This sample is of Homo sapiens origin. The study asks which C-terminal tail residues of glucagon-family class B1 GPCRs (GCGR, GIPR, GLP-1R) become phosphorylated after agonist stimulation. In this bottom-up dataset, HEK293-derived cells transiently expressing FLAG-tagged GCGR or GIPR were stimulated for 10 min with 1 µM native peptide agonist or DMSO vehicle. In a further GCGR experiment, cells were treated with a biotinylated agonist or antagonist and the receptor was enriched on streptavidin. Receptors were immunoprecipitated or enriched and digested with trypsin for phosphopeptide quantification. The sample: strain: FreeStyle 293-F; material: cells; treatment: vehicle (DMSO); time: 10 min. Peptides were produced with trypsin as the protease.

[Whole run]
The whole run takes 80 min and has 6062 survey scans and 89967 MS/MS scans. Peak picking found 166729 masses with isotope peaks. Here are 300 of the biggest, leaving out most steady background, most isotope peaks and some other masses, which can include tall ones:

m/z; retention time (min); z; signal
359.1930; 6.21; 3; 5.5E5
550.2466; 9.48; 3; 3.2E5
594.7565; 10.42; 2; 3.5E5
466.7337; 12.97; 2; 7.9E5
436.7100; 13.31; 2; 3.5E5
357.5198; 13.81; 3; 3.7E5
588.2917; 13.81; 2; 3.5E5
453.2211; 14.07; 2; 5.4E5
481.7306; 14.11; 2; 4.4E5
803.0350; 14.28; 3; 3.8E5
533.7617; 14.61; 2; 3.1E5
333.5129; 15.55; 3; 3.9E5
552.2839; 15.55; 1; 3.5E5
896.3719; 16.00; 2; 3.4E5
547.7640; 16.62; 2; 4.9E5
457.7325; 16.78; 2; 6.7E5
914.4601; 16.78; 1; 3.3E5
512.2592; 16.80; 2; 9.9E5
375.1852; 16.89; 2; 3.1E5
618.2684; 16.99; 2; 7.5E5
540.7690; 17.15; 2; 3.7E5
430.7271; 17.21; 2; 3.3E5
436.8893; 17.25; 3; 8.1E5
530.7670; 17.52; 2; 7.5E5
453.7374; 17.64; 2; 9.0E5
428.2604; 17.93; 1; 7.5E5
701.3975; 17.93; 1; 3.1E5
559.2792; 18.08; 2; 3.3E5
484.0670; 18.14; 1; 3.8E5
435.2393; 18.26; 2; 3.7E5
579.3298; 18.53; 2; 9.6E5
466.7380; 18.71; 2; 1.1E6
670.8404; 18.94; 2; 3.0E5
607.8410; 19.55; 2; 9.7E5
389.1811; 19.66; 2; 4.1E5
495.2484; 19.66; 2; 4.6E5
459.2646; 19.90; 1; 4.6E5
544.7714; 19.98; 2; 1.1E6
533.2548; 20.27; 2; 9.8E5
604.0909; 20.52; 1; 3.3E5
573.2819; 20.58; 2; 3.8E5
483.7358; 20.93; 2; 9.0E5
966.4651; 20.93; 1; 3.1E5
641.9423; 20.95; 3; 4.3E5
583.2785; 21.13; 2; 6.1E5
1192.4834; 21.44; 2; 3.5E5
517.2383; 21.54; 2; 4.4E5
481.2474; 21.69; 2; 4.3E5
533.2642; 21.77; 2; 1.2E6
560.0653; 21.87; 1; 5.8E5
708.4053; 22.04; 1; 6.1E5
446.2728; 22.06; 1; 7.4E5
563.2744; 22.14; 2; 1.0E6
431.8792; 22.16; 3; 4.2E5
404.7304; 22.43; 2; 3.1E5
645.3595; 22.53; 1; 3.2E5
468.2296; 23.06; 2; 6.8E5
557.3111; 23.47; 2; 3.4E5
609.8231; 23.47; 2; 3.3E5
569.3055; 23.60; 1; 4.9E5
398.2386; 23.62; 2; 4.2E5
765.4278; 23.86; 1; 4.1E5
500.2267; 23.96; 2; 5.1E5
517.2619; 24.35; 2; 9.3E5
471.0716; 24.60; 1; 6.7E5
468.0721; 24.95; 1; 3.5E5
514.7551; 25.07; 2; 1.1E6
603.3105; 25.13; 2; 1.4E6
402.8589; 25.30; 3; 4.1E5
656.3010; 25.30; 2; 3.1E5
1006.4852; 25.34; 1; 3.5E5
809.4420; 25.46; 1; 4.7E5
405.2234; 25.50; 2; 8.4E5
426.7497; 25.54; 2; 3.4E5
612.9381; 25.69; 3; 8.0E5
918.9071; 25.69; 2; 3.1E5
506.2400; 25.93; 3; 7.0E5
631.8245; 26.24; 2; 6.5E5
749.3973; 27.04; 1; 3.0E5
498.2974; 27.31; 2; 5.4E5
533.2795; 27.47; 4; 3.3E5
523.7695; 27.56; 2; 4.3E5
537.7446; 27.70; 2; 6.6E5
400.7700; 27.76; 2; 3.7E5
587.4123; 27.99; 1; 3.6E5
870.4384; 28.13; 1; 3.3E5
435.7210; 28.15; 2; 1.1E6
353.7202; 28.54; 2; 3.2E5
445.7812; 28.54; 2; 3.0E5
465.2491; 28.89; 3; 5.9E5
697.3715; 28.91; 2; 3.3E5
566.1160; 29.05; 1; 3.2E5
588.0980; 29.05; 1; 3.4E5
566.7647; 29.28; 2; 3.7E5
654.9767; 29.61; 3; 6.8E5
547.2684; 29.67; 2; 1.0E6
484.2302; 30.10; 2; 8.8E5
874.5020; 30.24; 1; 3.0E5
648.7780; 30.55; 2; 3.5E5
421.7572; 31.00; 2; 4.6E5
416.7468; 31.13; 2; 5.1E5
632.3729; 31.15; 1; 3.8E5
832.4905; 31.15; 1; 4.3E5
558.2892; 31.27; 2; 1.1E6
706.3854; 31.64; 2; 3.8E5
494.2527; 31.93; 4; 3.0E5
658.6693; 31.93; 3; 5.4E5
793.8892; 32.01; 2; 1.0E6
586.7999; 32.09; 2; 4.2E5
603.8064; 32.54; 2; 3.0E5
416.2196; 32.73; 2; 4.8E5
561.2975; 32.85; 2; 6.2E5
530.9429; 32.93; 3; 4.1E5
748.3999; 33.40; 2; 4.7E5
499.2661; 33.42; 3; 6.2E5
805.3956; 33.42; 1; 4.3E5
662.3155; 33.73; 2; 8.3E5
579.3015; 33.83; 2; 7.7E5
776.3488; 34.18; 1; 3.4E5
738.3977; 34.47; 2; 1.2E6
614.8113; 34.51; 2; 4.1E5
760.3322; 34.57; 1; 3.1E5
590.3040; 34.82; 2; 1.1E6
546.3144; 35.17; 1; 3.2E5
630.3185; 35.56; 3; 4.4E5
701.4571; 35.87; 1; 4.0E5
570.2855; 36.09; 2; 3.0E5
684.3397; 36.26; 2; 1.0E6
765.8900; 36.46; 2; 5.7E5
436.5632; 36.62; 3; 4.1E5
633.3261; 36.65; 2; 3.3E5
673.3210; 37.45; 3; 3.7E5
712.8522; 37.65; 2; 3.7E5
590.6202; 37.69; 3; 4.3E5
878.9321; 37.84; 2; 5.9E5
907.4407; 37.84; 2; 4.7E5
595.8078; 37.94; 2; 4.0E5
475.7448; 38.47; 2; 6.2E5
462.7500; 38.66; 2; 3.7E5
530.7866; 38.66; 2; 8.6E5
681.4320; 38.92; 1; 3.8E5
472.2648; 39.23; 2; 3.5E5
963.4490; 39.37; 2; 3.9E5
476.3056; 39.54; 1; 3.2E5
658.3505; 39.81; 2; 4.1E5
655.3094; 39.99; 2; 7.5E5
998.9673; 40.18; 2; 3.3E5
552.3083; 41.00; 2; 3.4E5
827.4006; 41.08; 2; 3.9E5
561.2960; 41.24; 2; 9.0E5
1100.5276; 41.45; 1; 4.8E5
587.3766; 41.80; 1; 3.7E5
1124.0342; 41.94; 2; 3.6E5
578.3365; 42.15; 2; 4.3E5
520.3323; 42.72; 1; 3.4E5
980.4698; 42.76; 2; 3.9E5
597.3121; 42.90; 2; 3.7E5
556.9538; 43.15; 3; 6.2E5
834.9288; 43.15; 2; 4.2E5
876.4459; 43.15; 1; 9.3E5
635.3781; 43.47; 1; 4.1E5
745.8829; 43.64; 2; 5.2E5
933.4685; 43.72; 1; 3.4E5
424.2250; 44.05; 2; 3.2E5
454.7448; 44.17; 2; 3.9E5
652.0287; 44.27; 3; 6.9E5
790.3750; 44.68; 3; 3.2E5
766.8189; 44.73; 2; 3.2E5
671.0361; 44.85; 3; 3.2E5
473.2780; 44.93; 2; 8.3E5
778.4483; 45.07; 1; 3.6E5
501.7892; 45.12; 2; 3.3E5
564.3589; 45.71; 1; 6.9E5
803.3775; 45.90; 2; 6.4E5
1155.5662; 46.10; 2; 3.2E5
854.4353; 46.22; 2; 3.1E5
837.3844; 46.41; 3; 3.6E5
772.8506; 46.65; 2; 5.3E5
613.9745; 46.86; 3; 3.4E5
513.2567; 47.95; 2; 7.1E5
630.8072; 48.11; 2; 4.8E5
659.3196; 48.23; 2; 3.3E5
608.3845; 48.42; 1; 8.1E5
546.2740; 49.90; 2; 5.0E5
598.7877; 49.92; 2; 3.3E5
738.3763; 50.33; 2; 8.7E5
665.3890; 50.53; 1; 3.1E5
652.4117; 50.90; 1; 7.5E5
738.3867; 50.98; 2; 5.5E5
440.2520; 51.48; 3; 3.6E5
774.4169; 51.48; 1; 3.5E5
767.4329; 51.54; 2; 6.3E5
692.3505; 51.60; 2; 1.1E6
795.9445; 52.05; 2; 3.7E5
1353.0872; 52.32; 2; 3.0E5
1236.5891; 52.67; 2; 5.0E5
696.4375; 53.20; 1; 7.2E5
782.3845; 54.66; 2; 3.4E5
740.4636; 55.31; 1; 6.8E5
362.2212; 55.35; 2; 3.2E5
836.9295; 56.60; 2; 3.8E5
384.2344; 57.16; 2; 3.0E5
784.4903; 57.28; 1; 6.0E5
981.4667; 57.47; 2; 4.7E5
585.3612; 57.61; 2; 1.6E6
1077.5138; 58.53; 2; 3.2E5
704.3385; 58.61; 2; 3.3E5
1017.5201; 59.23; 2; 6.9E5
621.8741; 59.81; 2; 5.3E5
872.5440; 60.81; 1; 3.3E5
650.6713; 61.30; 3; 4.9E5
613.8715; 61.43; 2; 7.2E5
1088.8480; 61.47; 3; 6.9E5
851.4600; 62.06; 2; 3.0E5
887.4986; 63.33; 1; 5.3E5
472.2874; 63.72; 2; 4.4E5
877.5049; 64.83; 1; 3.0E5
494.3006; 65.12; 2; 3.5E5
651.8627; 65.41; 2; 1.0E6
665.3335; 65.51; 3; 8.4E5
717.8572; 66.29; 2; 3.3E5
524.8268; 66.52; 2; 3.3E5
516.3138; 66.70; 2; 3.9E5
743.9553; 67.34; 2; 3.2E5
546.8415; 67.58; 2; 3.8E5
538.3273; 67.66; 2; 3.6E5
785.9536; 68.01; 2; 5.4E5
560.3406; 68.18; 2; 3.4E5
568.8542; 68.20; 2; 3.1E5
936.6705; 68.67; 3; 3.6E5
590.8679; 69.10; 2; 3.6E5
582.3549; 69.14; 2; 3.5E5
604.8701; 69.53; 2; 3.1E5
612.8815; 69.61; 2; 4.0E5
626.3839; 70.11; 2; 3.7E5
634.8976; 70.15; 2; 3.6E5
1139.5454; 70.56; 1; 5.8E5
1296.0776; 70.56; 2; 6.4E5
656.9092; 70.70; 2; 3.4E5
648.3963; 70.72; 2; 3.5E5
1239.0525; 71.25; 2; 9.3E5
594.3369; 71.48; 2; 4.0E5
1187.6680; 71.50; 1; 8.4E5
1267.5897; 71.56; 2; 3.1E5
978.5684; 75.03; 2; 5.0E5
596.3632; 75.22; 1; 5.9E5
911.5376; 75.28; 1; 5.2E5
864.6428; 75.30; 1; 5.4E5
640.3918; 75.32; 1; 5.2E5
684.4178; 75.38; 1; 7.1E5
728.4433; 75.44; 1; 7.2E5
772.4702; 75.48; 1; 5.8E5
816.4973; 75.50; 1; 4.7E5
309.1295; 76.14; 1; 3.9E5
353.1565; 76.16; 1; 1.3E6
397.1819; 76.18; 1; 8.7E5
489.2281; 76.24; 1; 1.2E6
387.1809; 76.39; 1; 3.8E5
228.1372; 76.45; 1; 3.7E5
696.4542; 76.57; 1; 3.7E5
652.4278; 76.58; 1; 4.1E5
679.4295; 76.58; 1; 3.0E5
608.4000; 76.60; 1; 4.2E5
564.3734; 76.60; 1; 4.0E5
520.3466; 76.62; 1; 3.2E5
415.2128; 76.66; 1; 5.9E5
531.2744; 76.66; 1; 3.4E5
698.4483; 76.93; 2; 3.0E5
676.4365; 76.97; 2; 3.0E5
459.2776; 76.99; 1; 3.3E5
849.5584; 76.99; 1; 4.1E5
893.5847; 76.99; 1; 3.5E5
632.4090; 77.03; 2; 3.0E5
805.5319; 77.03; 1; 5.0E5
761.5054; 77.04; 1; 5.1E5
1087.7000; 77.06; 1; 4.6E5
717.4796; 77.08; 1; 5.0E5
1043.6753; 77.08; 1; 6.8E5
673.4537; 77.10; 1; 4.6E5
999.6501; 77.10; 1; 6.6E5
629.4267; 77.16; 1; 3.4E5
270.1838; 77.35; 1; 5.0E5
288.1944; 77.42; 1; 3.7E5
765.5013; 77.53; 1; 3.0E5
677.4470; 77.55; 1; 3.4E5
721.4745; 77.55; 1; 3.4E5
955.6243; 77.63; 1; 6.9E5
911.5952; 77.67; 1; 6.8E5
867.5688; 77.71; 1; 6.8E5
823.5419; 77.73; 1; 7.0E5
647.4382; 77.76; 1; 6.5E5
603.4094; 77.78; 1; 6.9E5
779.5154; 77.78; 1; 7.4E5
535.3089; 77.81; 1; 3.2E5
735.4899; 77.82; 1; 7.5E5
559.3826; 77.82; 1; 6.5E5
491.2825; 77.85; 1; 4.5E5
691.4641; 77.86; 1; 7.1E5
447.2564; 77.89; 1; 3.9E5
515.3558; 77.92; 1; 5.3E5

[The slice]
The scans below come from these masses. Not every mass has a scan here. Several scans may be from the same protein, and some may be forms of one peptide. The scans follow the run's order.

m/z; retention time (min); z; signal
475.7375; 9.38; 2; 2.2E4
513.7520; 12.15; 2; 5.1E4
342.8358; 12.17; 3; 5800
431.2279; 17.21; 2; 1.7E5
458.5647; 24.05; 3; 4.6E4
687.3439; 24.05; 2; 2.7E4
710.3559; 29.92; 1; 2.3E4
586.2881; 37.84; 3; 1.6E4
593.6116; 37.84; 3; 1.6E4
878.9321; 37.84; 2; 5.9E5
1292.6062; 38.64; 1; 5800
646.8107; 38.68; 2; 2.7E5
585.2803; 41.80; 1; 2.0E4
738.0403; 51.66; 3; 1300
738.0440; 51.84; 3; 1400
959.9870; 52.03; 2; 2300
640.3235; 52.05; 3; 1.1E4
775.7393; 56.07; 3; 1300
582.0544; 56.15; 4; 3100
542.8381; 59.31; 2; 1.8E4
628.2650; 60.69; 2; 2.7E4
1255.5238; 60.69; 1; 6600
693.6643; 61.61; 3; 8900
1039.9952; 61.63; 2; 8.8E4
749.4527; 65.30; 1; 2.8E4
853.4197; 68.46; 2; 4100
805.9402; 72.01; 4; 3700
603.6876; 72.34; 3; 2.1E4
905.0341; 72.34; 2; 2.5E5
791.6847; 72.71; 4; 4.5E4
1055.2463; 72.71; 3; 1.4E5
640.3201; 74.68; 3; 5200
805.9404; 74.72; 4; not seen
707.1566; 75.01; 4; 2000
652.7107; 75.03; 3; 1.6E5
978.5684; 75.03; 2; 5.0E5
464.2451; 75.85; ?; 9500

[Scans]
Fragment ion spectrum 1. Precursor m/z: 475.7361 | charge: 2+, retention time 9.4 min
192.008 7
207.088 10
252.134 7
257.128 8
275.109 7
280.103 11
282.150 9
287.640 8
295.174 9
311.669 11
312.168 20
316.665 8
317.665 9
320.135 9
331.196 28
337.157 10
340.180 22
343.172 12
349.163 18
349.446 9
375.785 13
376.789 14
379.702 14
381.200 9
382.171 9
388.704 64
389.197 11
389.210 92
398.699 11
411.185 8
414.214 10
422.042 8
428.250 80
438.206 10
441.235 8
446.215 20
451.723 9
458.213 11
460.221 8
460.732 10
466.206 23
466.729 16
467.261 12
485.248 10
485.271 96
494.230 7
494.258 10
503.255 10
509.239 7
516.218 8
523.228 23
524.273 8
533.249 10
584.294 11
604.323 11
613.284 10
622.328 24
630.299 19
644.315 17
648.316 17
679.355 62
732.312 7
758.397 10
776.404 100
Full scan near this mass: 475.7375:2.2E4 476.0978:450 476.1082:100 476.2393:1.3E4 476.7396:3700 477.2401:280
Peptide candidates:
1. SSPGHGPPSK, almost certain, 99%
From: Glucagon receptor (GCGR, P47871)
Assignments: y8 = 776.404 | y5 = 485.271 | y4 = 428.250 | y8²⁺ = 388.704 | y7 = 679.355 | y3 = 331.196 | y6 = 622.328 | b6 = 523.228 | b5 = 466.206 | y7²⁺ = 340.180 | int(PGHGP) = 446.215 | int(PGHG) = 349.163 | p-H2O²⁺ = 466.729 | y8-H2O²⁺ = 379.702 | y5-H2O = 467.261 | y6²⁺ = 311.669 | y6-H2O = 604.323 | y8-H2O = 758.397 | a5 = 438.206 | int(GPP) = 252.134

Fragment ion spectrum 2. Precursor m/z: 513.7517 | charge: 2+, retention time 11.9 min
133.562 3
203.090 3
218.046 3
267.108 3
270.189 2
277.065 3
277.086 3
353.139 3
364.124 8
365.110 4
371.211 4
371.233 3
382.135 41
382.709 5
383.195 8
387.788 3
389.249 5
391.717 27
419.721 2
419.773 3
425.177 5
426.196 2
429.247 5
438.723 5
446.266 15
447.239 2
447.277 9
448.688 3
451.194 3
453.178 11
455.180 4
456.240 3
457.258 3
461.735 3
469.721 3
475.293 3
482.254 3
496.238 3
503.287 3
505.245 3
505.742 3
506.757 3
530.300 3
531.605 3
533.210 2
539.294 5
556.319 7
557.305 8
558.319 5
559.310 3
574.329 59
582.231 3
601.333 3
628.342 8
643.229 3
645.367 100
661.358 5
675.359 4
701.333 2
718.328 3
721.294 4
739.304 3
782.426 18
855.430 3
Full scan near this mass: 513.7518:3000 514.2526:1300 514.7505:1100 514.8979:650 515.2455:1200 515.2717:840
Peptide candidates:
1. DEHAQGTLR, almost certain, 99%
From: Glucagon receptor (GCGR, P47871)
Assignments: y6 = 645.367 | y5 = 574.329 | b3 = 382.135 | y7²⁺ = 391.717 | y7 = 782.426 | y4 = 446.266 | b4 = 453.178 | y6-NH3 = 628.342 | b3-H2O = 364.124 | y5-NH3 = 557.305 | y5-H2O = 556.319 | y7-H2O²⁺ = 382.709 | a4 = 425.177 | y4-NH3 = 429.247 | y3 = 389.249 | b7-H2O = 721.294 | b7 = 739.304 | int(EH) = 267.108 | y3-H2O = 371.233 | y8²⁺ = 456.240 | p-NH3²⁺ = 505.245 | y8-H2O²⁺ = 447.239

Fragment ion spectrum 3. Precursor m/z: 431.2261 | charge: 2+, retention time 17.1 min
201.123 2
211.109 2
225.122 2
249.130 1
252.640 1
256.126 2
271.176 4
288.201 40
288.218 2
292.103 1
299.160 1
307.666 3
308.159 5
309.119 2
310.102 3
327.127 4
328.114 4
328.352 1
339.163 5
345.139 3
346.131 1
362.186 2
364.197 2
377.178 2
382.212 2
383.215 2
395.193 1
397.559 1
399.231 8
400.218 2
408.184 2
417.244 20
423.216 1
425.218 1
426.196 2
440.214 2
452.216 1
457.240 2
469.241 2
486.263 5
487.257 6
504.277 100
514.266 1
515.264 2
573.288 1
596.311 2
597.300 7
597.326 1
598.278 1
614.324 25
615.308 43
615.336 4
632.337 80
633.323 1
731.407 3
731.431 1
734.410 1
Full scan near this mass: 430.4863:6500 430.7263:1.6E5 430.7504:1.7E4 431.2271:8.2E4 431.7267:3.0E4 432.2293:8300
Peptide candidates:
1. EVQSELR picked at isotope +1, almost certain, 99%
From: Glucagon receptor (GCGR, P47871) (or a close relative)
Assignments: y4 = 504.277 | y5 = 632.337 | y5-NH3 = 615.308 | y2 = 288.201 | y5-H2O = 614.324 | y3 = 417.244 | y3-H2O = 399.231 | y4-NH3 = 487.257 | b3-H2O = 339.163 | y5-NH3²⁺ = 308.159 | y4-H2O = 486.263 | y2-NH3 = 271.176 | int(QSE-H2O) = 327.127 | y6 = 731.407 | y5-H2O²⁺ = 307.666 | int(QSE) = 345.139 | b4-H2O = 426.196 | a2 = 201.123 | y3-NH3 = 400.218 | b2-H2O = 211.109 | y4²⁺ = 252.640

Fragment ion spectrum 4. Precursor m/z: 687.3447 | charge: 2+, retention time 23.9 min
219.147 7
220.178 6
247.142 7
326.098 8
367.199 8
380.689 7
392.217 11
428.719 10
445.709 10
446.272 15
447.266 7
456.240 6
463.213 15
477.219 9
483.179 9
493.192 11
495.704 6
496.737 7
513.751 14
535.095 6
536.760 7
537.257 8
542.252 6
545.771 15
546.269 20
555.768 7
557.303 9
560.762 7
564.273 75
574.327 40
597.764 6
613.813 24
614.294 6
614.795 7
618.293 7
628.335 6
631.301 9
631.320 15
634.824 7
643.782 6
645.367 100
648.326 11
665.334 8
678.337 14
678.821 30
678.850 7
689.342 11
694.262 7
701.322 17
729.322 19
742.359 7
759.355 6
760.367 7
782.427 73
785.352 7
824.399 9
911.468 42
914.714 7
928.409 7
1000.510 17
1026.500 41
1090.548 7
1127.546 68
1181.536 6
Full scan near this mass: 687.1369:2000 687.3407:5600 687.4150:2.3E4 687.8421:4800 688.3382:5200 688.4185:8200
Against scan 2, this peptide measures about 347.19 Da heavier. The peaks in common include that scan's y4, y5, y6, y7 and y8²⁺. Shifted by that mass: that scan's b3 to 729.322 (b6 here).
Peptide candidates:
1. FVTDEHAQGTLR, almost certain, 99%
From: Glucagon receptor (GCGR, P47871)
Assignments: y6 = 645.367 | y10²⁺ = 564.273 | y7 = 782.427 | y10 = 1127.546 | y8 = 911.468 | y9 = 1026.500 | y5 = 574.327 | p-NH3²⁺ = 678.821 | y11²⁺ = 613.813 | b6 = 729.322 | a6 = 701.322 | y4 = 446.272 | b4 = 463.213 | y9²⁺ = 513.751 | p-H2O²⁺ = 678.337 | y5-NH3 = 557.303 | b2 = 247.142 | b8 = 928.409 | y10-NH3²⁺ = 555.768 | a2 = 219.147 | y8²⁺ = 456.240 | y6-NH3 = 628.335 | b11-H2O = 1181.536

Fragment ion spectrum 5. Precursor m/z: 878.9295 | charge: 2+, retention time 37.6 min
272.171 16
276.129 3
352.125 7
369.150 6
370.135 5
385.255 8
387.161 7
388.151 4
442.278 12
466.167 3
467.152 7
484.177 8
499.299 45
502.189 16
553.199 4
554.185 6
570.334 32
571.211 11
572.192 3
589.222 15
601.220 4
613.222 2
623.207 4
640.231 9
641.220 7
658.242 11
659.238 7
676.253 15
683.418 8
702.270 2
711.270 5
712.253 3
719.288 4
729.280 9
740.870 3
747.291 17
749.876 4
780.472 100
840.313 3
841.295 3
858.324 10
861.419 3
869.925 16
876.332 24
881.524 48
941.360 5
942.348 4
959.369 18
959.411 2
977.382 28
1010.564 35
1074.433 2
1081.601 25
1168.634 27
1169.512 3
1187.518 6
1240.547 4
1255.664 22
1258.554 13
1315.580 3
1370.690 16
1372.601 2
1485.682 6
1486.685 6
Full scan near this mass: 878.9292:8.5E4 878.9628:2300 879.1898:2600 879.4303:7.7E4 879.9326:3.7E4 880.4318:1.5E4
Peptide candidates:
1. GGGSQDSSAETPLAGGLPR, almost certain, 99%
From: Glucagon receptor (GCGR, P47871)
Assignments: y8 = 780.472 | y9 = 881.524 | y5 = 499.299 | y10 = 1010.564 | y6 = 570.334 | b11 = 977.382 | y12 = 1168.634 | y11 = 1081.601 | b10 = 876.332 | y13 = 1255.664 | b11-H2O = 959.369 | b9 = 747.291 | b6 = 502.189 | y14 = 1370.690 | y2 = 272.171 | p-H2O²⁺ = 869.925 | b7 = 589.222 | b8 = 676.253 | b14 = 1258.554 | y4 = 442.278 | b7-H2O = 571.211 | b8-H2O = 658.242 | b10-H2O = 858.324 | b9-H2O = 729.280 | y3 = 385.255 | y7 = 683.418 | b6-H2O = 484.177 | b5 = 387.161 | b17 13C = 1486.685 | b13 = 1187.518 | b5-H2O = 369.150 | b17 = 1485.682 | b5-NH3 = 370.135 | b14-H2O = 1240.547 | y15²⁺ = 749.876 | b13-H2O = 1169.512 | b15 = 1315.580 | b7-NH3 = 572.192 | y15-H2O²⁺ = 740.870 | b12 = 1074.433 | b16 = 1372.601

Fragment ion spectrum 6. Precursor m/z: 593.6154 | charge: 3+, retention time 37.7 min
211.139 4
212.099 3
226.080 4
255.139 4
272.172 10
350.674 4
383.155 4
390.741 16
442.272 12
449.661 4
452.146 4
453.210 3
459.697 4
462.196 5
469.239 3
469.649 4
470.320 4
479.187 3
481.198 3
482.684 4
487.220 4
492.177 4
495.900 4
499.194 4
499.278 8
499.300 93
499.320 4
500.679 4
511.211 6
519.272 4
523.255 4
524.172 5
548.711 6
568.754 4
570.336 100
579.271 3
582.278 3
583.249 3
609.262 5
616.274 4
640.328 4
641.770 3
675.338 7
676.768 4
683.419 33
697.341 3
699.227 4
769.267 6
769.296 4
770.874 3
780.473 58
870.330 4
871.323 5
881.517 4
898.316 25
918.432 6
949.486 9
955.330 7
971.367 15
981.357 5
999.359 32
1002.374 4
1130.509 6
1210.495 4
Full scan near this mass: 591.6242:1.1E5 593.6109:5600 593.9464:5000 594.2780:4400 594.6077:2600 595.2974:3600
Relative to scan 5, this peptide measures about 21.98 Da heavier. Shared peaks include scan 5's y2, y4, y5, y6, y7, y8 and y9. Shifted by that mass: scan 5's b6 to 524.172, b9 to 769.267, b10 to 898.316, b11 to 999.359.
Peptide candidates:
1. GGGSQDSSAETPLAGGLPR, carrying a sodium ion in place of a proton (+21.982 Da) at an undetermined site, highly likely, 90%
From: Glucagon receptor (GCGR, P47871)
Assignments: y6 = 570.336 | y5 = 499.300 | y8 = 780.473 | y7 = 683.419 | b11 = 999.359 | b10 = 898.316 | y8²⁺ = 390.741 | a11 = 971.367 | y4 = 442.272 | y2 = 272.172 | b9 = 769.267 | b11-H2O = 981.357 | b6 = 524.172 | y9 = 881.517

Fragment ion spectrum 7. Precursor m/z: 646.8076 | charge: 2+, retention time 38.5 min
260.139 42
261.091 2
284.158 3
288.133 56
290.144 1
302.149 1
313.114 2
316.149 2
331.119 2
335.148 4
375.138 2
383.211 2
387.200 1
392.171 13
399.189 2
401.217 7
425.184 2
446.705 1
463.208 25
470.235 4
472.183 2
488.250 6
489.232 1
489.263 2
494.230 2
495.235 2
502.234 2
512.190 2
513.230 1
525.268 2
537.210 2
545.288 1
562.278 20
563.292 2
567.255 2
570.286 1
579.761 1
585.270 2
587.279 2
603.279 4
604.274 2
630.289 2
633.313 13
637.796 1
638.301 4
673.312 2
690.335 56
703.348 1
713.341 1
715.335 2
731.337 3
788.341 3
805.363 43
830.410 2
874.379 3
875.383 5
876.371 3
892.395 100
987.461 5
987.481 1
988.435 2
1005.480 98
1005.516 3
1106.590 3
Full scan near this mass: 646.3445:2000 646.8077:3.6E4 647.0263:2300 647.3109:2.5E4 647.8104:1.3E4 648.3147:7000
Peptide candidates:
1. TWLSDGAVAGC(+57.02)R, almost certain, 99%
From: Glucagon receptor (GCGR, P47871)
Assignments: y9 = 892.395 | y10 = 1005.480 | b2 = 288.133 | y7 = 690.335 | y8 = 805.363 | a2 = 260.139 | y4 = 463.208 | y5 = 562.278 | y3 = 392.171 | y6 = 633.313 | b3 = 401.217 | b4 = 488.250 | y10-H2O = 987.461 | b5 = 603.279 | y2 = 335.148 | b4-H2O = 470.235 | y8-NH3 = 788.341 | b7 = 731.337 | y9-H2O = 874.379 | b8 = 830.410 | int(LSD) = 316.149 | int(WLSD) = 502.234 | y11-H2O²⁺ = 587.279 | y7-NH3 = 673.312 | b3-H2O = 383.211 | b5-H2O = 585.270 | int(WLS) = 387.200 | p-H2O²⁺ = 637.796 | y9²⁺ = 446.705

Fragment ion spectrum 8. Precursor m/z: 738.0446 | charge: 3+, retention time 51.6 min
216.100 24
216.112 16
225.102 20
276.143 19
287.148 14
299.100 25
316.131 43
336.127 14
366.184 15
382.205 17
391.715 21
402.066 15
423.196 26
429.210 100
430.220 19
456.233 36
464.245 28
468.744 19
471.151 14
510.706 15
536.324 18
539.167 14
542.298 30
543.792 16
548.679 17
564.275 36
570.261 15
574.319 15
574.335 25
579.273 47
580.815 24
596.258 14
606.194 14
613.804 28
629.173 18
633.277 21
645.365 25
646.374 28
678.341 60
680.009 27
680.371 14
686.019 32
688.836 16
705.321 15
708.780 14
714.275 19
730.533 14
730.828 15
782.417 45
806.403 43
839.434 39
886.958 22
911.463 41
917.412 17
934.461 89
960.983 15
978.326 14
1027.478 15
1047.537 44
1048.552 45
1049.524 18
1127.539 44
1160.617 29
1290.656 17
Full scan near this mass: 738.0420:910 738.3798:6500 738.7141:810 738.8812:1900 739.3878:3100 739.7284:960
Against scan 4, this peptide measures about 838.44 Da heavier. Recurring here: that scan's y5, y6, y7, y8, y8²⁺, y10, y10²⁺ and y11²⁺.
Peptide candidates:
1. GVHEVVFAFVTDEHAQGTLR, highly likely, 90%
From: Glucagon receptor (GCGR, P47871)
Assignments: y12-H2O²⁺ = 678.341 | y7 = 782.417 | y10 = 1127.539 | y8 = 911.463 | b8 = 839.434 | y10²⁺ = 564.275 | y8²⁺ = 456.233 | y11²⁺ = 613.804 | b4 = 423.196 | y6 = 645.365 | y5 = 574.335 | y16-NH3²⁺ = 886.958 | y7²⁺ = 391.715 | b3-H2O = 276.143

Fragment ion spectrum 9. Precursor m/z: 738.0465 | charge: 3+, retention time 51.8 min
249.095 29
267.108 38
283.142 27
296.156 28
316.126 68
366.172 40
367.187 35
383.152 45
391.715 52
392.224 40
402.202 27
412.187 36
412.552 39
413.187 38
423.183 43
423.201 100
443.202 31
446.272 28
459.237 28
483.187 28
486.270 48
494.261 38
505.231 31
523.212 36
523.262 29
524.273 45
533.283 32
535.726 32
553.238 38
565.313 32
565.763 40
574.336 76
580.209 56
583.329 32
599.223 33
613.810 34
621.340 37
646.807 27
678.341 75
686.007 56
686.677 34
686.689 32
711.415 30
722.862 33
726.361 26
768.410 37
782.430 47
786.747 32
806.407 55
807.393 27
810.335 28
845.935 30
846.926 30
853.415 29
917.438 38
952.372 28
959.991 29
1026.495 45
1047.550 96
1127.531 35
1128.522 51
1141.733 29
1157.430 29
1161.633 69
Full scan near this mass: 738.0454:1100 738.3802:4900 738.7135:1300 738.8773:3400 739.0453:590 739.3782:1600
Same precursor as scan 8 and at about the same time. The peaks in common include scan 8's b4, y5, y7, y7²⁺, y10 and y11²⁺.
Peptide candidates:
1. GVHEVVFAFVTDEHAQGTLR, almost certain, 99%
From: Glucagon receptor (GCGR, P47871)
Assignments: b4 = 423.201 | y5 = 574.336 | y12-H2O²⁺ = 678.341 | y7²⁺ = 391.715 | y7 = 782.430 | y9 = 1026.495 | b7 = 768.410 | b6 = 621.340 | y10 = 1127.531 | y11²⁺ = 613.810 | y13²⁺ = 722.862 | y9-NH3²⁺ = 505.231 | y15²⁺ = 845.935 | y17²⁺ = 959.991 | int(TDEH) = 483.187 | y4 = 446.272

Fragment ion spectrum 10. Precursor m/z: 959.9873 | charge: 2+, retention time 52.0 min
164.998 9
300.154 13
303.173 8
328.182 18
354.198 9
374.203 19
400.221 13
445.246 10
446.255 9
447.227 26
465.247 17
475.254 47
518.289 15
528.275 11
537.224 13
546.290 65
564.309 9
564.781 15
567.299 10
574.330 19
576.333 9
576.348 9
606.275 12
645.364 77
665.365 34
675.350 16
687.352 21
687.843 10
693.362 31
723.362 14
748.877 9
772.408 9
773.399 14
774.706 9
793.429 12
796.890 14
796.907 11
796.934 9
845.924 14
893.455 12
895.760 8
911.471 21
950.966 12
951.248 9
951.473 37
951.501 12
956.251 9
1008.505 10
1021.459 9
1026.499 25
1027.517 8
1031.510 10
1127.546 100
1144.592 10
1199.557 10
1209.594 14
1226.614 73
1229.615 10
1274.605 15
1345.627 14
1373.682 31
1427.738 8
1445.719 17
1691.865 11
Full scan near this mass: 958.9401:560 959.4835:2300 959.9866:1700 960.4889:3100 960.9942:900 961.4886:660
Against scan 8, this peptide measures about 293.15 Da lighter. The peaks in common include scan 8's y5, y6, y8 and y10. Shifted by that mass: scan 8's b8 to 546.290 (b5 here).
Peptide candidates:
1. EVVFAFVTDEHAQGTLR, almost certain, 99%
From: Glucagon receptor (GCGR, P47871)
Assignments: y10 = 1127.546 | y6 = 645.364 | y11 = 1226.614 | b5 = 546.290 | b4 = 475.254 | p-NH3²⁺ = 951.473 | a6 = 665.365 | y12 = 1373.682 | b6 = 693.362 | y8-H2O²⁺ = 447.227 | y9 = 1026.499 | y12²⁺ = 687.352 | y8 = 911.471 | y5 = 574.330 | b3 = 328.182 | int(VFAF) = 465.247 | b6-H2O = 675.350 | b11 = 1274.605 | y11-NH3 = 1209.594 | b12 = 1345.627 | y15²⁺ = 845.924 | int(QGTL) = 400.221 | y8-H2O = 893.455 | b5-H2O = 528.275 | b9 = 1008.505

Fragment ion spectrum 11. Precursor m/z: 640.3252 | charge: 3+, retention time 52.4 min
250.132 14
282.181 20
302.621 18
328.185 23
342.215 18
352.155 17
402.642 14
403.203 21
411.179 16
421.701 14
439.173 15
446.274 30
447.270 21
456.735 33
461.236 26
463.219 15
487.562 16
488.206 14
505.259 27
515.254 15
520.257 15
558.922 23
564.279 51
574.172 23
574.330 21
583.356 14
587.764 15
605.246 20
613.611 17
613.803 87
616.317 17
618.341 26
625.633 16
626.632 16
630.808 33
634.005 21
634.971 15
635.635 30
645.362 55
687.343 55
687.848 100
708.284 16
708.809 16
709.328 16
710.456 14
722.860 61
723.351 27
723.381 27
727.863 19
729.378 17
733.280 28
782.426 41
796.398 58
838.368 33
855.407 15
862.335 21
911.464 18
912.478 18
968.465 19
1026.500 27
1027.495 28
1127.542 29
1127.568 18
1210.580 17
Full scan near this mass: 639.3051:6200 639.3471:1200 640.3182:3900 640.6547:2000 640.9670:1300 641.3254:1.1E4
The same neutral mass as scan 10, at another charge and at about the same time. Shared peaks include scan 10's b3, y5, y6, y8, y9, y10 and y12²⁺.
Peptide candidates:
1. EVVFAFVTDEHAQGTLR, almost certain, 99%
From: Glucagon receptor (GCGR, P47871)
Assignments: y11²⁺ = 613.803 | y13²⁺ = 722.860 | y14²⁺ = 796.398 | y6 = 645.362 | y12²⁺ = 687.343 | y10²⁺ = 564.279 | y7 = 782.426 | y4 = 446.274 | y10 = 1127.542 | y9 13C = 1027.495 | y9 = 1026.500 | b3 = 328.185 | y5 = 574.330 | y8 = 911.464 | int(FVTD) = 463.219

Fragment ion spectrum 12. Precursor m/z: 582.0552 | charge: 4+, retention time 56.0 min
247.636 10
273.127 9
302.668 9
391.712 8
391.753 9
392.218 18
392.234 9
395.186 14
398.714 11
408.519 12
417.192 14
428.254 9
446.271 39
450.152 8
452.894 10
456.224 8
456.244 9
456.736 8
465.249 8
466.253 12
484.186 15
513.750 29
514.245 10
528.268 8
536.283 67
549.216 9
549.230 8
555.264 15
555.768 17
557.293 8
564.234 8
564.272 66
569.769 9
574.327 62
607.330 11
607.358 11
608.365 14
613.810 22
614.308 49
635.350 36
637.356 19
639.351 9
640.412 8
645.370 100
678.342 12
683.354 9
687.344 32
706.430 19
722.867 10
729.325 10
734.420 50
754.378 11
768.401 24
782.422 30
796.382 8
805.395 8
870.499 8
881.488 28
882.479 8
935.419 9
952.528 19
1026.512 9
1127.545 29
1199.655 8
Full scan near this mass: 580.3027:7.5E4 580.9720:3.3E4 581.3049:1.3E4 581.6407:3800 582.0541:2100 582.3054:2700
Relative to scan 9, this peptide measures about 113.07 Da heavier. The peaks in common include that scan's y4, y5, y7, y7²⁺, y9, y10, y11²⁺ and y13²⁺. Shifted by that mass: scan 9's b4 to 536.283 (b5 here), b6 to 734.420 (b7 here), b7 to 881.488 (b8 here).
Peptide candidates:
1. LGVHEVVFAFVTDEHAQGTLR, almost certain, 99%
From: Glucagon receptor (GCGR, P47871)
Assignments: y6 = 645.370 | b5 = 536.283 | y10²⁺ = 564.272 | y5 = 574.327 | b7 = 734.420 | y4 = 446.271 | b6 = 635.350 | y12²⁺ = 687.344 | y7 = 782.422 | y10 = 1127.545 | y9²⁺ = 513.750 | b8 = 881.488 | y11²⁺ = 613.810 | b9 = 952.528 | y10-NH3²⁺ = 555.768 | y10-H2O²⁺ = 555.264 | y12-H2O²⁺ = 678.342 | a6 = 607.358 | y13²⁺ = 722.867 | y8²⁺ = 456.244 | y4-H2O = 428.254 | y9 = 1026.512 | y14²⁺ = 796.382 | int(VHEV) = 465.249 | y5-NH3 = 557.293 | y7²⁺ = 391.712

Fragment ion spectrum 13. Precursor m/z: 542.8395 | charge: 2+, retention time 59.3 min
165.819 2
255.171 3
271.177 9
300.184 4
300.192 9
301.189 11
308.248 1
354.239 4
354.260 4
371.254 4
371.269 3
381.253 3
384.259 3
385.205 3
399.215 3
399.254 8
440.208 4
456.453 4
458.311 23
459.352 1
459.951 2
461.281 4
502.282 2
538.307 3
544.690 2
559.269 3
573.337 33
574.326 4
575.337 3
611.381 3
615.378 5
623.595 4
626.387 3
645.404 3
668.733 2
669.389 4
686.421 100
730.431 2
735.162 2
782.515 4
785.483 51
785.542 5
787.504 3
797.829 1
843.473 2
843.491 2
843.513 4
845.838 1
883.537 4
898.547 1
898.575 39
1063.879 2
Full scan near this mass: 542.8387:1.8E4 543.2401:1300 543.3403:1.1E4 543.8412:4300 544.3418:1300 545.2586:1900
Peptide candidates:
1. SVLVIDGLLR, almost certain, 99%
From: Glucagon receptor (GCGR, P47871)
Assignments: y6 = 686.421 | y7 = 785.483 | y8 = 898.575 | y5 = 573.337 | y4 = 458.311 | b3 = 300.192 | y2-NH3 = 271.177 | y6-NH3 = 669.389 | y3-NH3 = 384.259 | b4-H2O = 381.253

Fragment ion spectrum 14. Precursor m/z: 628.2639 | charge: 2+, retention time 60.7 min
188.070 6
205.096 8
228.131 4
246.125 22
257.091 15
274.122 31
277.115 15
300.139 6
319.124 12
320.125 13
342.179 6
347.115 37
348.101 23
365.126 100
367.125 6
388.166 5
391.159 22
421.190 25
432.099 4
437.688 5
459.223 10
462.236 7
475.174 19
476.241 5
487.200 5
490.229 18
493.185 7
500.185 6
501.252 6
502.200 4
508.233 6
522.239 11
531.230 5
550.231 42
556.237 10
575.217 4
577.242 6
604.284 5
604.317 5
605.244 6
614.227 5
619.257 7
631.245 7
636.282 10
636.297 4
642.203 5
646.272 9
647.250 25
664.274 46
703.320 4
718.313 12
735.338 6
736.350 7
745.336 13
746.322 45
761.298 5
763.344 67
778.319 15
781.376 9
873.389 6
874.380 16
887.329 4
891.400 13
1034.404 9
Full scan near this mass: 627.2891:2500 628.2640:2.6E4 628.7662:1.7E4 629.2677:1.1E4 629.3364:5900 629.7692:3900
Peptide candidates:
1. C(+57.02)LFENVQC(+57.02)W, almost certain, 99%
From: Glucagon receptor (GCGR, P47871)
Assignments: y2 = 365.126 | b6 = 763.344 | b5 = 664.274 | b6-NH3 = 746.322 | b4 = 550.231 | y2-H2O = 347.115 | b2 = 274.122 | b3 = 421.190 | b5-NH3 = 647.250 | a2 = 246.125 | int(FEN) = 391.159 | y3-H2O = 475.174 | int(FENV) = 490.229 | b7-NH3 = 874.380 | int(FE) = 277.115 | b6-H2O = 745.336 | b7 = 891.400 | a4 = 522.239 | a5 = 636.282 | b8-NH3 = 1034.404 | y1 = 205.096 | p-H2O²⁺ = 619.257 | y3 = 493.185 | int(NVQ) = 342.179 | b7-H2O = 873.389 | int(VQC(+57.02)) = 388.166

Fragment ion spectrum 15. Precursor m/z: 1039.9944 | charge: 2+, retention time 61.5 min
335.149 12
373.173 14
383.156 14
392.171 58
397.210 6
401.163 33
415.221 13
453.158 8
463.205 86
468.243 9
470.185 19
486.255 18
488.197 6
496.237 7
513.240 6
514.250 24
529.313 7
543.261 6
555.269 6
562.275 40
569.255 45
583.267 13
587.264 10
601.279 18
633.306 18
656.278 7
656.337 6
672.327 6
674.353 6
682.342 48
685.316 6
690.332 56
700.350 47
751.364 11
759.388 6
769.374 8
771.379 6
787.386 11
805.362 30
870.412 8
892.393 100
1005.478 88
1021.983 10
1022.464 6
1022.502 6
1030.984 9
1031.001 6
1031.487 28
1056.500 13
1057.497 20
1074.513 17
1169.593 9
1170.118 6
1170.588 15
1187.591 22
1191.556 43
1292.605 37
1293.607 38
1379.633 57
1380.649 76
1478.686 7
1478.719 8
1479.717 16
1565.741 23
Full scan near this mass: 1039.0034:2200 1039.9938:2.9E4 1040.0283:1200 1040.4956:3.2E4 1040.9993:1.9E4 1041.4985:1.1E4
Relative to scan 7, this peptide measures about 786.37 Da heavier. Shared peaks include that scan's y3, y4, y5, y6, y7, y8, y9 and y10. Shifted by that mass: scan 7's b2 to 1074.513 (b10 here), b3 to 1187.591 (b11 here).
Peptide candidates:
1. IGDDLSVSTWLSDGAVAGC(+57.02)R, almost certain, 99%
From: Glucagon receptor (GCGR, P47871)
Assignments: y9 = 892.393 | y10 = 1005.478 | y4 = 463.205 | y3 = 392.171 | y13 = 1379.633 | y7 = 690.332 | b7-H2O = 682.342 | b7 = 700.350 | y11 = 1191.556 | y5 = 562.275 | y12 13C = 1293.607 | y12 = 1292.605 | b4 = 401.163 | y8 = 805.362 | p-NH3²⁺ = 1031.487 | b5 = 514.250 | y15 = 1565.741 | b11 = 1187.591 | a5 = 486.255 | y6 = 633.306 | b6 = 601.279 | b10 = 1074.513 | b4-H2O = 383.156 | a4 = 373.173 | b10-H2O = 1056.500 | int(DLSV) = 415.221 | b6-H2O = 583.267 | y2 = 335.149 | b8 = 787.386 | p-H2O²⁺ = 1030.984 | b11-H2O = 1169.593 | y14 = 1478.719 | b9-H2O = 870.412 | b8-H2O = 769.374 | b5-H2O = 496.237 | a8 = 759.388

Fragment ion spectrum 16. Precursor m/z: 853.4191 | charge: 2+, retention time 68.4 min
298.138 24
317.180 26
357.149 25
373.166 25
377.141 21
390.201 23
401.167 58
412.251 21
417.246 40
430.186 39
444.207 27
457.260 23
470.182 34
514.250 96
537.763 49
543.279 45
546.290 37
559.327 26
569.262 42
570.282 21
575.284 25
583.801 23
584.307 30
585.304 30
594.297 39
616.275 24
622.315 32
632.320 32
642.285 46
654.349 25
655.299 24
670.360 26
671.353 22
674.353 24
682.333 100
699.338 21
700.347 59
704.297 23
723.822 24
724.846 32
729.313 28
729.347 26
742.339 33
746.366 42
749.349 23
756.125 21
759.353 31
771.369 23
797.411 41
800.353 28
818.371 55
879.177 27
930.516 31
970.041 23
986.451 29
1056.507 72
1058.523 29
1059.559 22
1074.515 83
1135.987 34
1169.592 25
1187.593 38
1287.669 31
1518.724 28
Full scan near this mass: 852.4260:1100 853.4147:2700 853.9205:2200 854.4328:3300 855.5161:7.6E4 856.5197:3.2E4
Compared with scan 15, the neutral mass is about 373.15 Da lighter. Recurring here: scan 15's b4, b5, b7, b10 and b11. Moved by the same mass: scan 15's y7 to 317.180 (y4 here), y10 to 632.320 (y7 here).
Peptide candidates:
1. IGDDLSVSTWLSDGAVA, highly likely, 90%
From: Glucagon receptor (GCGR, P47871)
Assignments: b7-H2O = 682.333 | b5 = 514.250 | b10 = 1074.515 | b10-H2O = 1056.507 | b7 = 700.347 | b4 = 401.167 | b11 = 1187.593 | y7 = 632.320 | y13-H2O = 1287.669 | y4 = 317.180 | b11-H2O = 1169.592

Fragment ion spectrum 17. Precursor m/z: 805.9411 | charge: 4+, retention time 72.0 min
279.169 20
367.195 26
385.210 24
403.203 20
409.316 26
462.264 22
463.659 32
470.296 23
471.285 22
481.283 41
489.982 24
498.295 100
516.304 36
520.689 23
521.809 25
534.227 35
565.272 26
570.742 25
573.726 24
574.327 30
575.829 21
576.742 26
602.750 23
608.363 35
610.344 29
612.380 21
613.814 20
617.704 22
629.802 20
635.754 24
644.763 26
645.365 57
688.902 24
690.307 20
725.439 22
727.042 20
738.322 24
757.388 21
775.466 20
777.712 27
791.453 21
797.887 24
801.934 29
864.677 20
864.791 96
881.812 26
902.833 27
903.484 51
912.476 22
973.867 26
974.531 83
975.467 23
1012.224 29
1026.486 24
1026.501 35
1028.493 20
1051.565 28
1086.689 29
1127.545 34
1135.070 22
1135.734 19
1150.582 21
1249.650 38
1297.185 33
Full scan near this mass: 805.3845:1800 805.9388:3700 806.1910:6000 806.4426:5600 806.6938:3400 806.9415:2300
Peptide candidates:
1. STLTLIPLLGVH(+57.02)EVVFAFVTDEHAQGTLR, less likely, 25%
2. STLTLIPLLGVHE(+57.02)VVFAFVTDEHAQGTLR, less likely, 10%
The doubt is over which residue is modified.
From: Glucagon receptor (GCGR, P47871), if the peptide is right
Assignments (first sequence): b5-H2O = 498.295 | y23³⁺ = 864.791 | y6 = 645.365 | b5 = 516.304 | y9 = 1026.501 | y10 = 1127.545 | y5 = 574.327 | y26³⁺ = 973.867 | b4-H2O = 385.210 | y20²⁺ = 1135.070 | y11²⁺ = 613.814

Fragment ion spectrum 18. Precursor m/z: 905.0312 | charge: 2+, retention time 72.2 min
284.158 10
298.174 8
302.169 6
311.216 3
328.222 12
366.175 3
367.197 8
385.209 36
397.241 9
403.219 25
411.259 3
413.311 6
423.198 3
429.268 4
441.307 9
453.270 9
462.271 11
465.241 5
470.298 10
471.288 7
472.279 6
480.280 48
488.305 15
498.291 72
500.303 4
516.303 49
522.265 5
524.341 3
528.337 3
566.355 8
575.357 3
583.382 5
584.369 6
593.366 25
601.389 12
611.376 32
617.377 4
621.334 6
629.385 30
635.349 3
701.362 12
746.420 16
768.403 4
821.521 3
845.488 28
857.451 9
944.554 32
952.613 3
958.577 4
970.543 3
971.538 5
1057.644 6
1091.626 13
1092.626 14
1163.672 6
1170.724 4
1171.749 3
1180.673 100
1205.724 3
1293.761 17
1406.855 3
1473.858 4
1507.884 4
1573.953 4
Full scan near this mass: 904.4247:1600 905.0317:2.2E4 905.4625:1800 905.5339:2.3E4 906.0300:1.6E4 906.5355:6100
Peptide candidates:
1. STLTLIPLLGVHEVVFA, almost certain, 99%
From: Glucagon receptor (GCGR, P47871)
Assignments: y11 = 1180.673 | b5-H2O = 498.291 | b5 = 516.303 | b4-H2O = 385.209 | b6-H2O = 611.376 | b6 = 629.385 | b4 = 403.219 | y12 = 1293.761 | a5 = 488.305 | y6 = 701.362 | a6 = 601.389 | int(LTL) = 328.222 | b3-H2O = 284.158 | y8 = 857.451 | int(LTLI) = 441.307 | b3 = 302.169 | int(PLLGVH) = 617.377 | y14 = 1507.884 | int(TLTL) = 429.268 | b14 = 1473.858 | y13 = 1406.855 | b8-H2O = 821.521 | b9 = 952.613 | y9 = 970.543 | int(VHE) = 366.175 | int(GVHE) = 423.198

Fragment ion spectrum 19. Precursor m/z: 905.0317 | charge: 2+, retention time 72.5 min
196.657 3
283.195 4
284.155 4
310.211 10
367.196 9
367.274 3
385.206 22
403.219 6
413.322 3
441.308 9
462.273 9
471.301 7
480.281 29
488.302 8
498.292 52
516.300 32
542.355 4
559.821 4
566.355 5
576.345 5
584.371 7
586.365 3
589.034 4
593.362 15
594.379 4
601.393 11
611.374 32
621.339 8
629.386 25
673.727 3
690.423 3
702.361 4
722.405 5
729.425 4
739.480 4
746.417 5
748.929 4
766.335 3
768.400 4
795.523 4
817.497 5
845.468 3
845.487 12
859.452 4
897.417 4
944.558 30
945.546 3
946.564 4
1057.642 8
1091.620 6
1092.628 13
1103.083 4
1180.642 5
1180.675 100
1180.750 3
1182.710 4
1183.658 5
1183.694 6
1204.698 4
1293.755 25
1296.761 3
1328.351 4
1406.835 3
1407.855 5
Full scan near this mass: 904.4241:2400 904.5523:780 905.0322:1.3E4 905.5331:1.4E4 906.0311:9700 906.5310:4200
Same precursor as scan 18 and at about the same time. Shared peaks include scan 18's b4, b5, b6, y11, y12 and y13.
Peptide candidates:
1. STLTLIPLLGVHEVVFA, about even, 60%
From: Glucagon receptor (GCGR, P47871), if the peptide is right
Assignments: y11 = 1180.675 | b5-H2O = 498.292 | b6-H2O = 611.374 | b5 = 516.300 | y12 = 1293.755 | b6 = 629.386 | b4-H2O = 385.206 | a6 = 601.393 | int(LTLI) = 441.308 | b4 = 403.219 | b3-H2O = 284.155 | y13 = 1406.835

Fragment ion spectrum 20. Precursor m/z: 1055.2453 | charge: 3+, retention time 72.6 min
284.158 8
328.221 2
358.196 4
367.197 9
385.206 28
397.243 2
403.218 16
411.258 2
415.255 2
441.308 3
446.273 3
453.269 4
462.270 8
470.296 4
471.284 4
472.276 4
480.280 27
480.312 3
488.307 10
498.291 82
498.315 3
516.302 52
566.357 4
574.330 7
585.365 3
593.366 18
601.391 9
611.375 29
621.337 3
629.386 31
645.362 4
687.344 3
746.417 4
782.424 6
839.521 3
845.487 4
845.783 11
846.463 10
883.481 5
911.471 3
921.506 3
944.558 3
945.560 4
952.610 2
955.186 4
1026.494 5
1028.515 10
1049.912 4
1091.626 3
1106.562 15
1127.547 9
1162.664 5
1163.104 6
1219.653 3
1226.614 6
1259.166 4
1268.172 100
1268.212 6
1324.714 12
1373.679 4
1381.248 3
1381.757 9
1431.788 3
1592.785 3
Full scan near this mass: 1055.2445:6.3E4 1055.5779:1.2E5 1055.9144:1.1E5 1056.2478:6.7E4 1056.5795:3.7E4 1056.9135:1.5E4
Against scan 12, this peptide measures about 838.52 Da heavier. Recurring here: scan 12's y4, y5, y6, y7, y9, y10 and y12²⁺.
Peptide candidates:
1. STLTLIPLLGVHEVVFAFVTDEHAQGTLR, almost certain, 99%
From: Glucagon receptor (GCGR, P47871)
Assignments: y23²⁺ = 1268.172 | b5-H2O = 498.291 | b5 = 516.302 | b6 = 629.386 | b6-H2O = 611.375 | b4-H2O = 385.206 | b4 = 403.218 | y20²⁺ = 1106.562 | y24²⁺ = 1324.714 | a5 = 488.307 | y18²⁺ = 1028.515 | a6 = 601.391 | y10 = 1127.547 | b3-H2O = 284.158 | y5 = 574.330 | y7 = 782.424 | y21²⁺ = 1163.104 | y11 = 1226.614 | y9 = 1026.494 | y12 = 1373.679 | y6 = 645.362 | y23-H2O²⁺ = 1259.166 | int(LTLI) = 441.308 | b8 = 839.521 | y8 = 911.471 | y4 = 446.273 | y22²⁺ = 1219.653 | y12²⁺ = 687.344 | y26²⁺ = 1431.788 | y25²⁺ = 1381.248 | b9 = 952.610 | int(LTL) = 328.221

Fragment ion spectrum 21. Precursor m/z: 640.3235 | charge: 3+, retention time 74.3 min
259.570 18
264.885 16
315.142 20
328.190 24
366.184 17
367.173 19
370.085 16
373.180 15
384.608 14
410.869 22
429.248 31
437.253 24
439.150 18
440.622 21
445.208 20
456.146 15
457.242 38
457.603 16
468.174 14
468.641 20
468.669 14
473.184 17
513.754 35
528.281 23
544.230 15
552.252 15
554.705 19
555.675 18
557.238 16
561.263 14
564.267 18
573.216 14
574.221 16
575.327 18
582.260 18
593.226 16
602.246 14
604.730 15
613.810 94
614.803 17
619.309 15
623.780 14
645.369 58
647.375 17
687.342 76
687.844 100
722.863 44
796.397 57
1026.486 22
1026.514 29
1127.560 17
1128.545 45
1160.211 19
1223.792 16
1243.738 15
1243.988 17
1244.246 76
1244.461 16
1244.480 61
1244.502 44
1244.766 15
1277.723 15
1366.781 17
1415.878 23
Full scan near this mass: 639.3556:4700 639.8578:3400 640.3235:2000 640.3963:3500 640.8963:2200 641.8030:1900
Same precursor as scan 11, but 22 min later. Shared peaks include scan 11's y6, y9, y10, y10²⁺, y11²⁺, y12²⁺, y13²⁺ and y14²⁺.
Peptide candidates:
1. EVVFAFVTDEHAQGTLR, highly likely, 90%
From: Glucagon receptor (GCGR, P47871)
Assignments: y12²⁺ 13C = 687.844 | y11²⁺ = 613.810 | y12²⁺ = 687.342 | y6 = 645.369 | y14²⁺ = 796.397 | y13²⁺ = 722.863 | b4-H2O = 457.242 | y9²⁺ = 513.754 | y4-NH3 = 429.248 | b3 = 328.190 | b5-H2O = 528.281 | y9 = 1026.486 | y10²⁺ = 564.267 | int(FAF) = 366.184 | y10 = 1127.560

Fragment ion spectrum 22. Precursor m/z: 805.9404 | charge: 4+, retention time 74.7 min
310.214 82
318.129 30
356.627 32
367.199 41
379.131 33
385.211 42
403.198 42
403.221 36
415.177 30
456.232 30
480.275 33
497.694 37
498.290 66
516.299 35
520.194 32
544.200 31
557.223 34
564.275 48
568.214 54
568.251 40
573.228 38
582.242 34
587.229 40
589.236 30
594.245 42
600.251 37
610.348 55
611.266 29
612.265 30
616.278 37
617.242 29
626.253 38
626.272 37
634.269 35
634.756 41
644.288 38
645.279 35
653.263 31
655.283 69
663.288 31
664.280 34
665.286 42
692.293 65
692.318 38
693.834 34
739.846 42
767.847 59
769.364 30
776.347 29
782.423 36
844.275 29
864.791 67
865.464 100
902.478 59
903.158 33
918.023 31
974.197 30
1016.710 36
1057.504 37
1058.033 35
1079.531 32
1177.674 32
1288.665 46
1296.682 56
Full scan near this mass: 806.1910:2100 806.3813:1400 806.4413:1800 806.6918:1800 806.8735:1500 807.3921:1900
Peptide candidates:
1. STLTLIPLLGVH(+57.02)EVVFAFVTDEHAQGTLR, less likely, 25%
2. STLTLIPLLGVHE(+57.02)VVFAFVTDEHAQGTLR, less likely, 10%
The doubt is over which residue is modified.
From: Glucagon receptor (GCGR, P47871), if the peptide is right
Assignments (first sequence): y23³⁺ = 864.791 | b5-H2O = 498.290 | y24³⁺ = 902.478 | y23²⁺ = 1296.682 | y10²⁺ = 564.275 | b4-H2O = 385.211 | y7 = 782.423 | b4 = 403.221 | b5 = 516.299 | y8²⁺ = 456.232

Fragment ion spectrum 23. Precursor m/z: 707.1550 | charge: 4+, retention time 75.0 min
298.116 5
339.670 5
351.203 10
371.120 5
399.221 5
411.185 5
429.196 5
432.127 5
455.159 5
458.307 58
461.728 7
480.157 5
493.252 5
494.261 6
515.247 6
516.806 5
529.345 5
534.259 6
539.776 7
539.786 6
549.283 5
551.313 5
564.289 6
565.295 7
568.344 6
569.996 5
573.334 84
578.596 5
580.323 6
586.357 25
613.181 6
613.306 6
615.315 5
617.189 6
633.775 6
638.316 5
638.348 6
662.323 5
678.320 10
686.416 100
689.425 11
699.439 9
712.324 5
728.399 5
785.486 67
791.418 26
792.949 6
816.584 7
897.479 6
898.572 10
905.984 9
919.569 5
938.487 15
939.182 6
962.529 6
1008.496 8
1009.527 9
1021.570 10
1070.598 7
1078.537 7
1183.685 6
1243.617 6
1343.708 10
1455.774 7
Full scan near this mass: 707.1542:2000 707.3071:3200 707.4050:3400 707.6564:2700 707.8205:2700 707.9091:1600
Relative to scan 13, the neutral mass is about 1740.93 Da heavier. The peaks in common include that scan's y4, y5, y6, y7 and y8.
Peptide candidates:
1. (+57.02)-NAIHANLFASFVLKASSVLVIDGLLR, about even, 50%
2. NAIH(+57.02)ANLFASFVLKASSVLVIDGLLR, less likely, 15%
The doubt is over which residue is modified.
From: Glucagon receptor (GCGR, P47871), if the peptide is right
Assignments (first sequence): y6 = 686.416 | y5 = 573.334 | y7 = 785.486 | y4 = 458.307 | b7 = 791.418 | y11²⁺ = 586.357 | b8 = 938.487 | y8 = 898.572 | b17-H2O²⁺ = 905.984 | b9 = 1009.527 | b10-H2O²⁺ = 539.776 | b13 = 1455.774 | b20²⁺ = 1070.598 | b10-H2O = 1078.537 | b5 = 564.289 | b11 = 1243.617 | b11-H2O²⁺ = 613.306 | b4 = 493.252 | int(IDGL) = 399.221 | b13²⁺ = 728.399 | b6²⁺ = 339.670

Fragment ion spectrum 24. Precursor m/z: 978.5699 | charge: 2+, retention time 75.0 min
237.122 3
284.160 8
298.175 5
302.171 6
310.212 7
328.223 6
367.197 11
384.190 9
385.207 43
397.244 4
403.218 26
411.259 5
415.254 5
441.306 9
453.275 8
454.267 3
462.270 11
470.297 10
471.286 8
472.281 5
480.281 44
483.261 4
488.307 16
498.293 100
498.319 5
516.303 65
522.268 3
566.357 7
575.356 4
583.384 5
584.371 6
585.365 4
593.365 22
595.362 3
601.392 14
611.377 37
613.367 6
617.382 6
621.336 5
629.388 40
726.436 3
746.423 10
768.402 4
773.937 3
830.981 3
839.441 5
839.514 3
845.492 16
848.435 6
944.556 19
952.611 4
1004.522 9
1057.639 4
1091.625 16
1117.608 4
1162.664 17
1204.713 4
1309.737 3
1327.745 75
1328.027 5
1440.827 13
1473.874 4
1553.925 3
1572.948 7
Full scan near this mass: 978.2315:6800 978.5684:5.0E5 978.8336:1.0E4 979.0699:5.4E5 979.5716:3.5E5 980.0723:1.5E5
Against scan 18, this peptide measures about 147.08 Da heavier. Shared peaks include that scan's b3, b4, b5, b6, b9 and b14. Moved by the same mass: that scan's y6 to 848.435 (y7 here), y8 to 1004.522 (y9 here), y9 to 1117.608 (y10 here), y11 to 1327.745 (y12 here), y12 to 1440.827 (y13 here).
Peptide candidates:
1. STLTLIPLLGVHEVVFAF, almost certain, 99%
From: Glucagon receptor (GCGR, P47871)
Assignments: b5-H2O = 498.293 | y12 = 1327.745 | b5 = 516.303 | b4-H2O = 385.207 | b6 = 629.388 | b6-H2O = 611.377 | b4 = 403.218 | a5 = 488.307 | a6 = 601.392 | y13 = 1440.827 | y3 = 384.190 | y9 = 1004.522 | int(LTLI) = 441.306 | b3-H2O = 284.160 | int(LTL-H2O) = 310.212 | b15 = 1572.948 | y7 = 848.435 | int(LTL) = 328.223 | b3 = 302.171 | int(PLLGVH) = 617.382 | b14 = 1473.874 | y10 = 1117.608 | b9 = 952.611 | y4 = 483.261 | b8 = 839.514 | b7 = 726.436 | y2 = 237.122 | y12-H2O = 1309.737 | y14 = 1553.925

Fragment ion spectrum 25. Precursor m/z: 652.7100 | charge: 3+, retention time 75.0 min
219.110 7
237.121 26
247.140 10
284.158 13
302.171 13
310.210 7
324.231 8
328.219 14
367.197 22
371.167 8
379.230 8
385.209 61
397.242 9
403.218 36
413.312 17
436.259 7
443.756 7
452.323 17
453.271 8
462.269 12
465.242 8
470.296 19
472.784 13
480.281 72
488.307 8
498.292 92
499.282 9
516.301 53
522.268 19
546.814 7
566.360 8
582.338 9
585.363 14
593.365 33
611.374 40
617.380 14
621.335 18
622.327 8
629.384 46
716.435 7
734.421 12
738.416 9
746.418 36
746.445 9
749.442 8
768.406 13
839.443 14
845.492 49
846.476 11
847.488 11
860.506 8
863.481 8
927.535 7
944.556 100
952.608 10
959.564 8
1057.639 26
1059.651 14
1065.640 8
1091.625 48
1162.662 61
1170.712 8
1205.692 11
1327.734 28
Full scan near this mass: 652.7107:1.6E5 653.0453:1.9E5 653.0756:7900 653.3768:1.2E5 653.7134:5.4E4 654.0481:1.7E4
The same neutral mass as scan 24, in a different charge state and at about the same time. Shared peaks include that scan's b3, b4, b5, b6, b9, y2 and y12.
Peptide candidates:
1. STLTLIPLLGVHEVVFAF, highly likely, 90%
From: Glucagon receptor (GCGR, P47871)
Assignments: b5-H2O = 498.292 | b4-H2O = 385.209 | b5 = 516.301 | b6 = 629.384 | b6-H2O = 611.374 | b4 = 403.218 | y12 = 1327.734 | y2 = 237.121 | int(PLLGVH) = 617.380 | b3 = 302.171 | b3-H2O = 284.158 | b9 = 952.608 | y8-H2O²⁺ = 465.242 | a5 = 488.307 | b16²⁺ = 860.506

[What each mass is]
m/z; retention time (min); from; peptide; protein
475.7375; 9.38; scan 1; SSPGHGPPSK; GCGR
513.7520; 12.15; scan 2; DEHAQGTLR; GCGR
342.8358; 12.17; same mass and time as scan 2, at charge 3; DEHAQGTLR; GCGR
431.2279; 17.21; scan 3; EVQSELR picked at isotope +1; GCGR (or a close relative)
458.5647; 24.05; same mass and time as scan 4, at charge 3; FVTDEHAQGTLR; GCGR
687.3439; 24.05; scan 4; FVTDEHAQGTLR; GCGR
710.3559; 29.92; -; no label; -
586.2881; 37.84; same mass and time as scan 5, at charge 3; GGGSQDSSAETPLAGGLPR; GCGR
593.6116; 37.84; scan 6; GGGSQDSSAETPLAGGLPR with a sodium ion in place of a proton (+21.982 Da); the site is not settled; GCGR
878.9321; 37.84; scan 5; GGGSQDSSAETPLAGGLPR; GCGR
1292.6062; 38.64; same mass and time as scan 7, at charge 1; TWLSDGAVAGC(+57.02)R; GCGR
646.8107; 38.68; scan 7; TWLSDGAVAGC(+57.02)R; GCGR
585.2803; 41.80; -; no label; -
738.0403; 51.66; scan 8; GVHEVVFAFVTDEHAQGTLR; GCGR
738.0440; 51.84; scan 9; GVHEVVFAFVTDEHAQGTLR; GCGR
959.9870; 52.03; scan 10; EVVFAFVTDEHAQGTLR; GCGR
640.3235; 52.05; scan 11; EVVFAFVTDEHAQGTLR; GCGR
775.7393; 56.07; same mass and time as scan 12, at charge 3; LGVHEVVFAFVTDEHAQGTLR; GCGR
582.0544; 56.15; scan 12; LGVHEVVFAFVTDEHAQGTLR; GCGR
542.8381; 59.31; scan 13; SVLVIDGLLR; GCGR
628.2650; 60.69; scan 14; C(+57.02)LFENVQC(+57.02)W; GCGR
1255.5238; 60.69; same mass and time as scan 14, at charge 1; C(+57.02)LFENVQC(+57.02)W; GCGR
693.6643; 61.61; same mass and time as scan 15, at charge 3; IGDDLSVSTWLSDGAVAGC(+57.02)R; GCGR
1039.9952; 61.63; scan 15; IGDDLSVSTWLSDGAVAGC(+57.02)R; GCGR
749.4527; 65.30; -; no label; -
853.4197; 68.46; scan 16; IGDDLSVSTWLSDGAVA; GCGR
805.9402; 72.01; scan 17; STLTLIPLLGVH(+57.02)EVVFAFVTDEHAQGTLR (only a guess); GCGR, if the peptide is right
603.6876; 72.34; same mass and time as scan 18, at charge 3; STLTLIPLLGVHEVVFA; GCGR
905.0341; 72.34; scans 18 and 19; STLTLIPLLGVHEVVFA; GCGR
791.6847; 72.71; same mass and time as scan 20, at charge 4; STLTLIPLLGVHEVVFAFVTDEHAQGTLR; GCGR
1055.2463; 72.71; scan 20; STLTLIPLLGVHEVVFAFVTDEHAQGTLR; GCGR
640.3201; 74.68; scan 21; EVVFAFVTDEHAQGTLR; GCGR
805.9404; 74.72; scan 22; STLTLIPLLGVH(+57.02)EVVFAFVTDEHAQGTLR (only a guess); GCGR, if the peptide is right
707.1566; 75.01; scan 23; (+57.02)-NAIHANLFASFVLKASSVLVIDGLLR (uncertain); GCGR, if the peptide is right
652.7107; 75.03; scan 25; STLTLIPLLGVHEVVFAF; GCGR
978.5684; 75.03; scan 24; STLTLIPLLGVHEVVFAF; GCGR
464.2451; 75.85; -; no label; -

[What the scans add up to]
- Scans 1, 2, 3, 4, 5, 6, 7, 8, 9, 10, 11, 12, 13, 14, 15, 16, 18, 20, 21, 24 and 25: 16 peptides of Glucagon receptor (GCGR, P47871). These scans cover residues 190-199, 206-225, 287-295, 350-378, 406-412, 437-446 and 453-471 of its 477 residues. 1 of the peptides could also come from a close relative. Scans 17, 19, 22 and 23 may belong here too.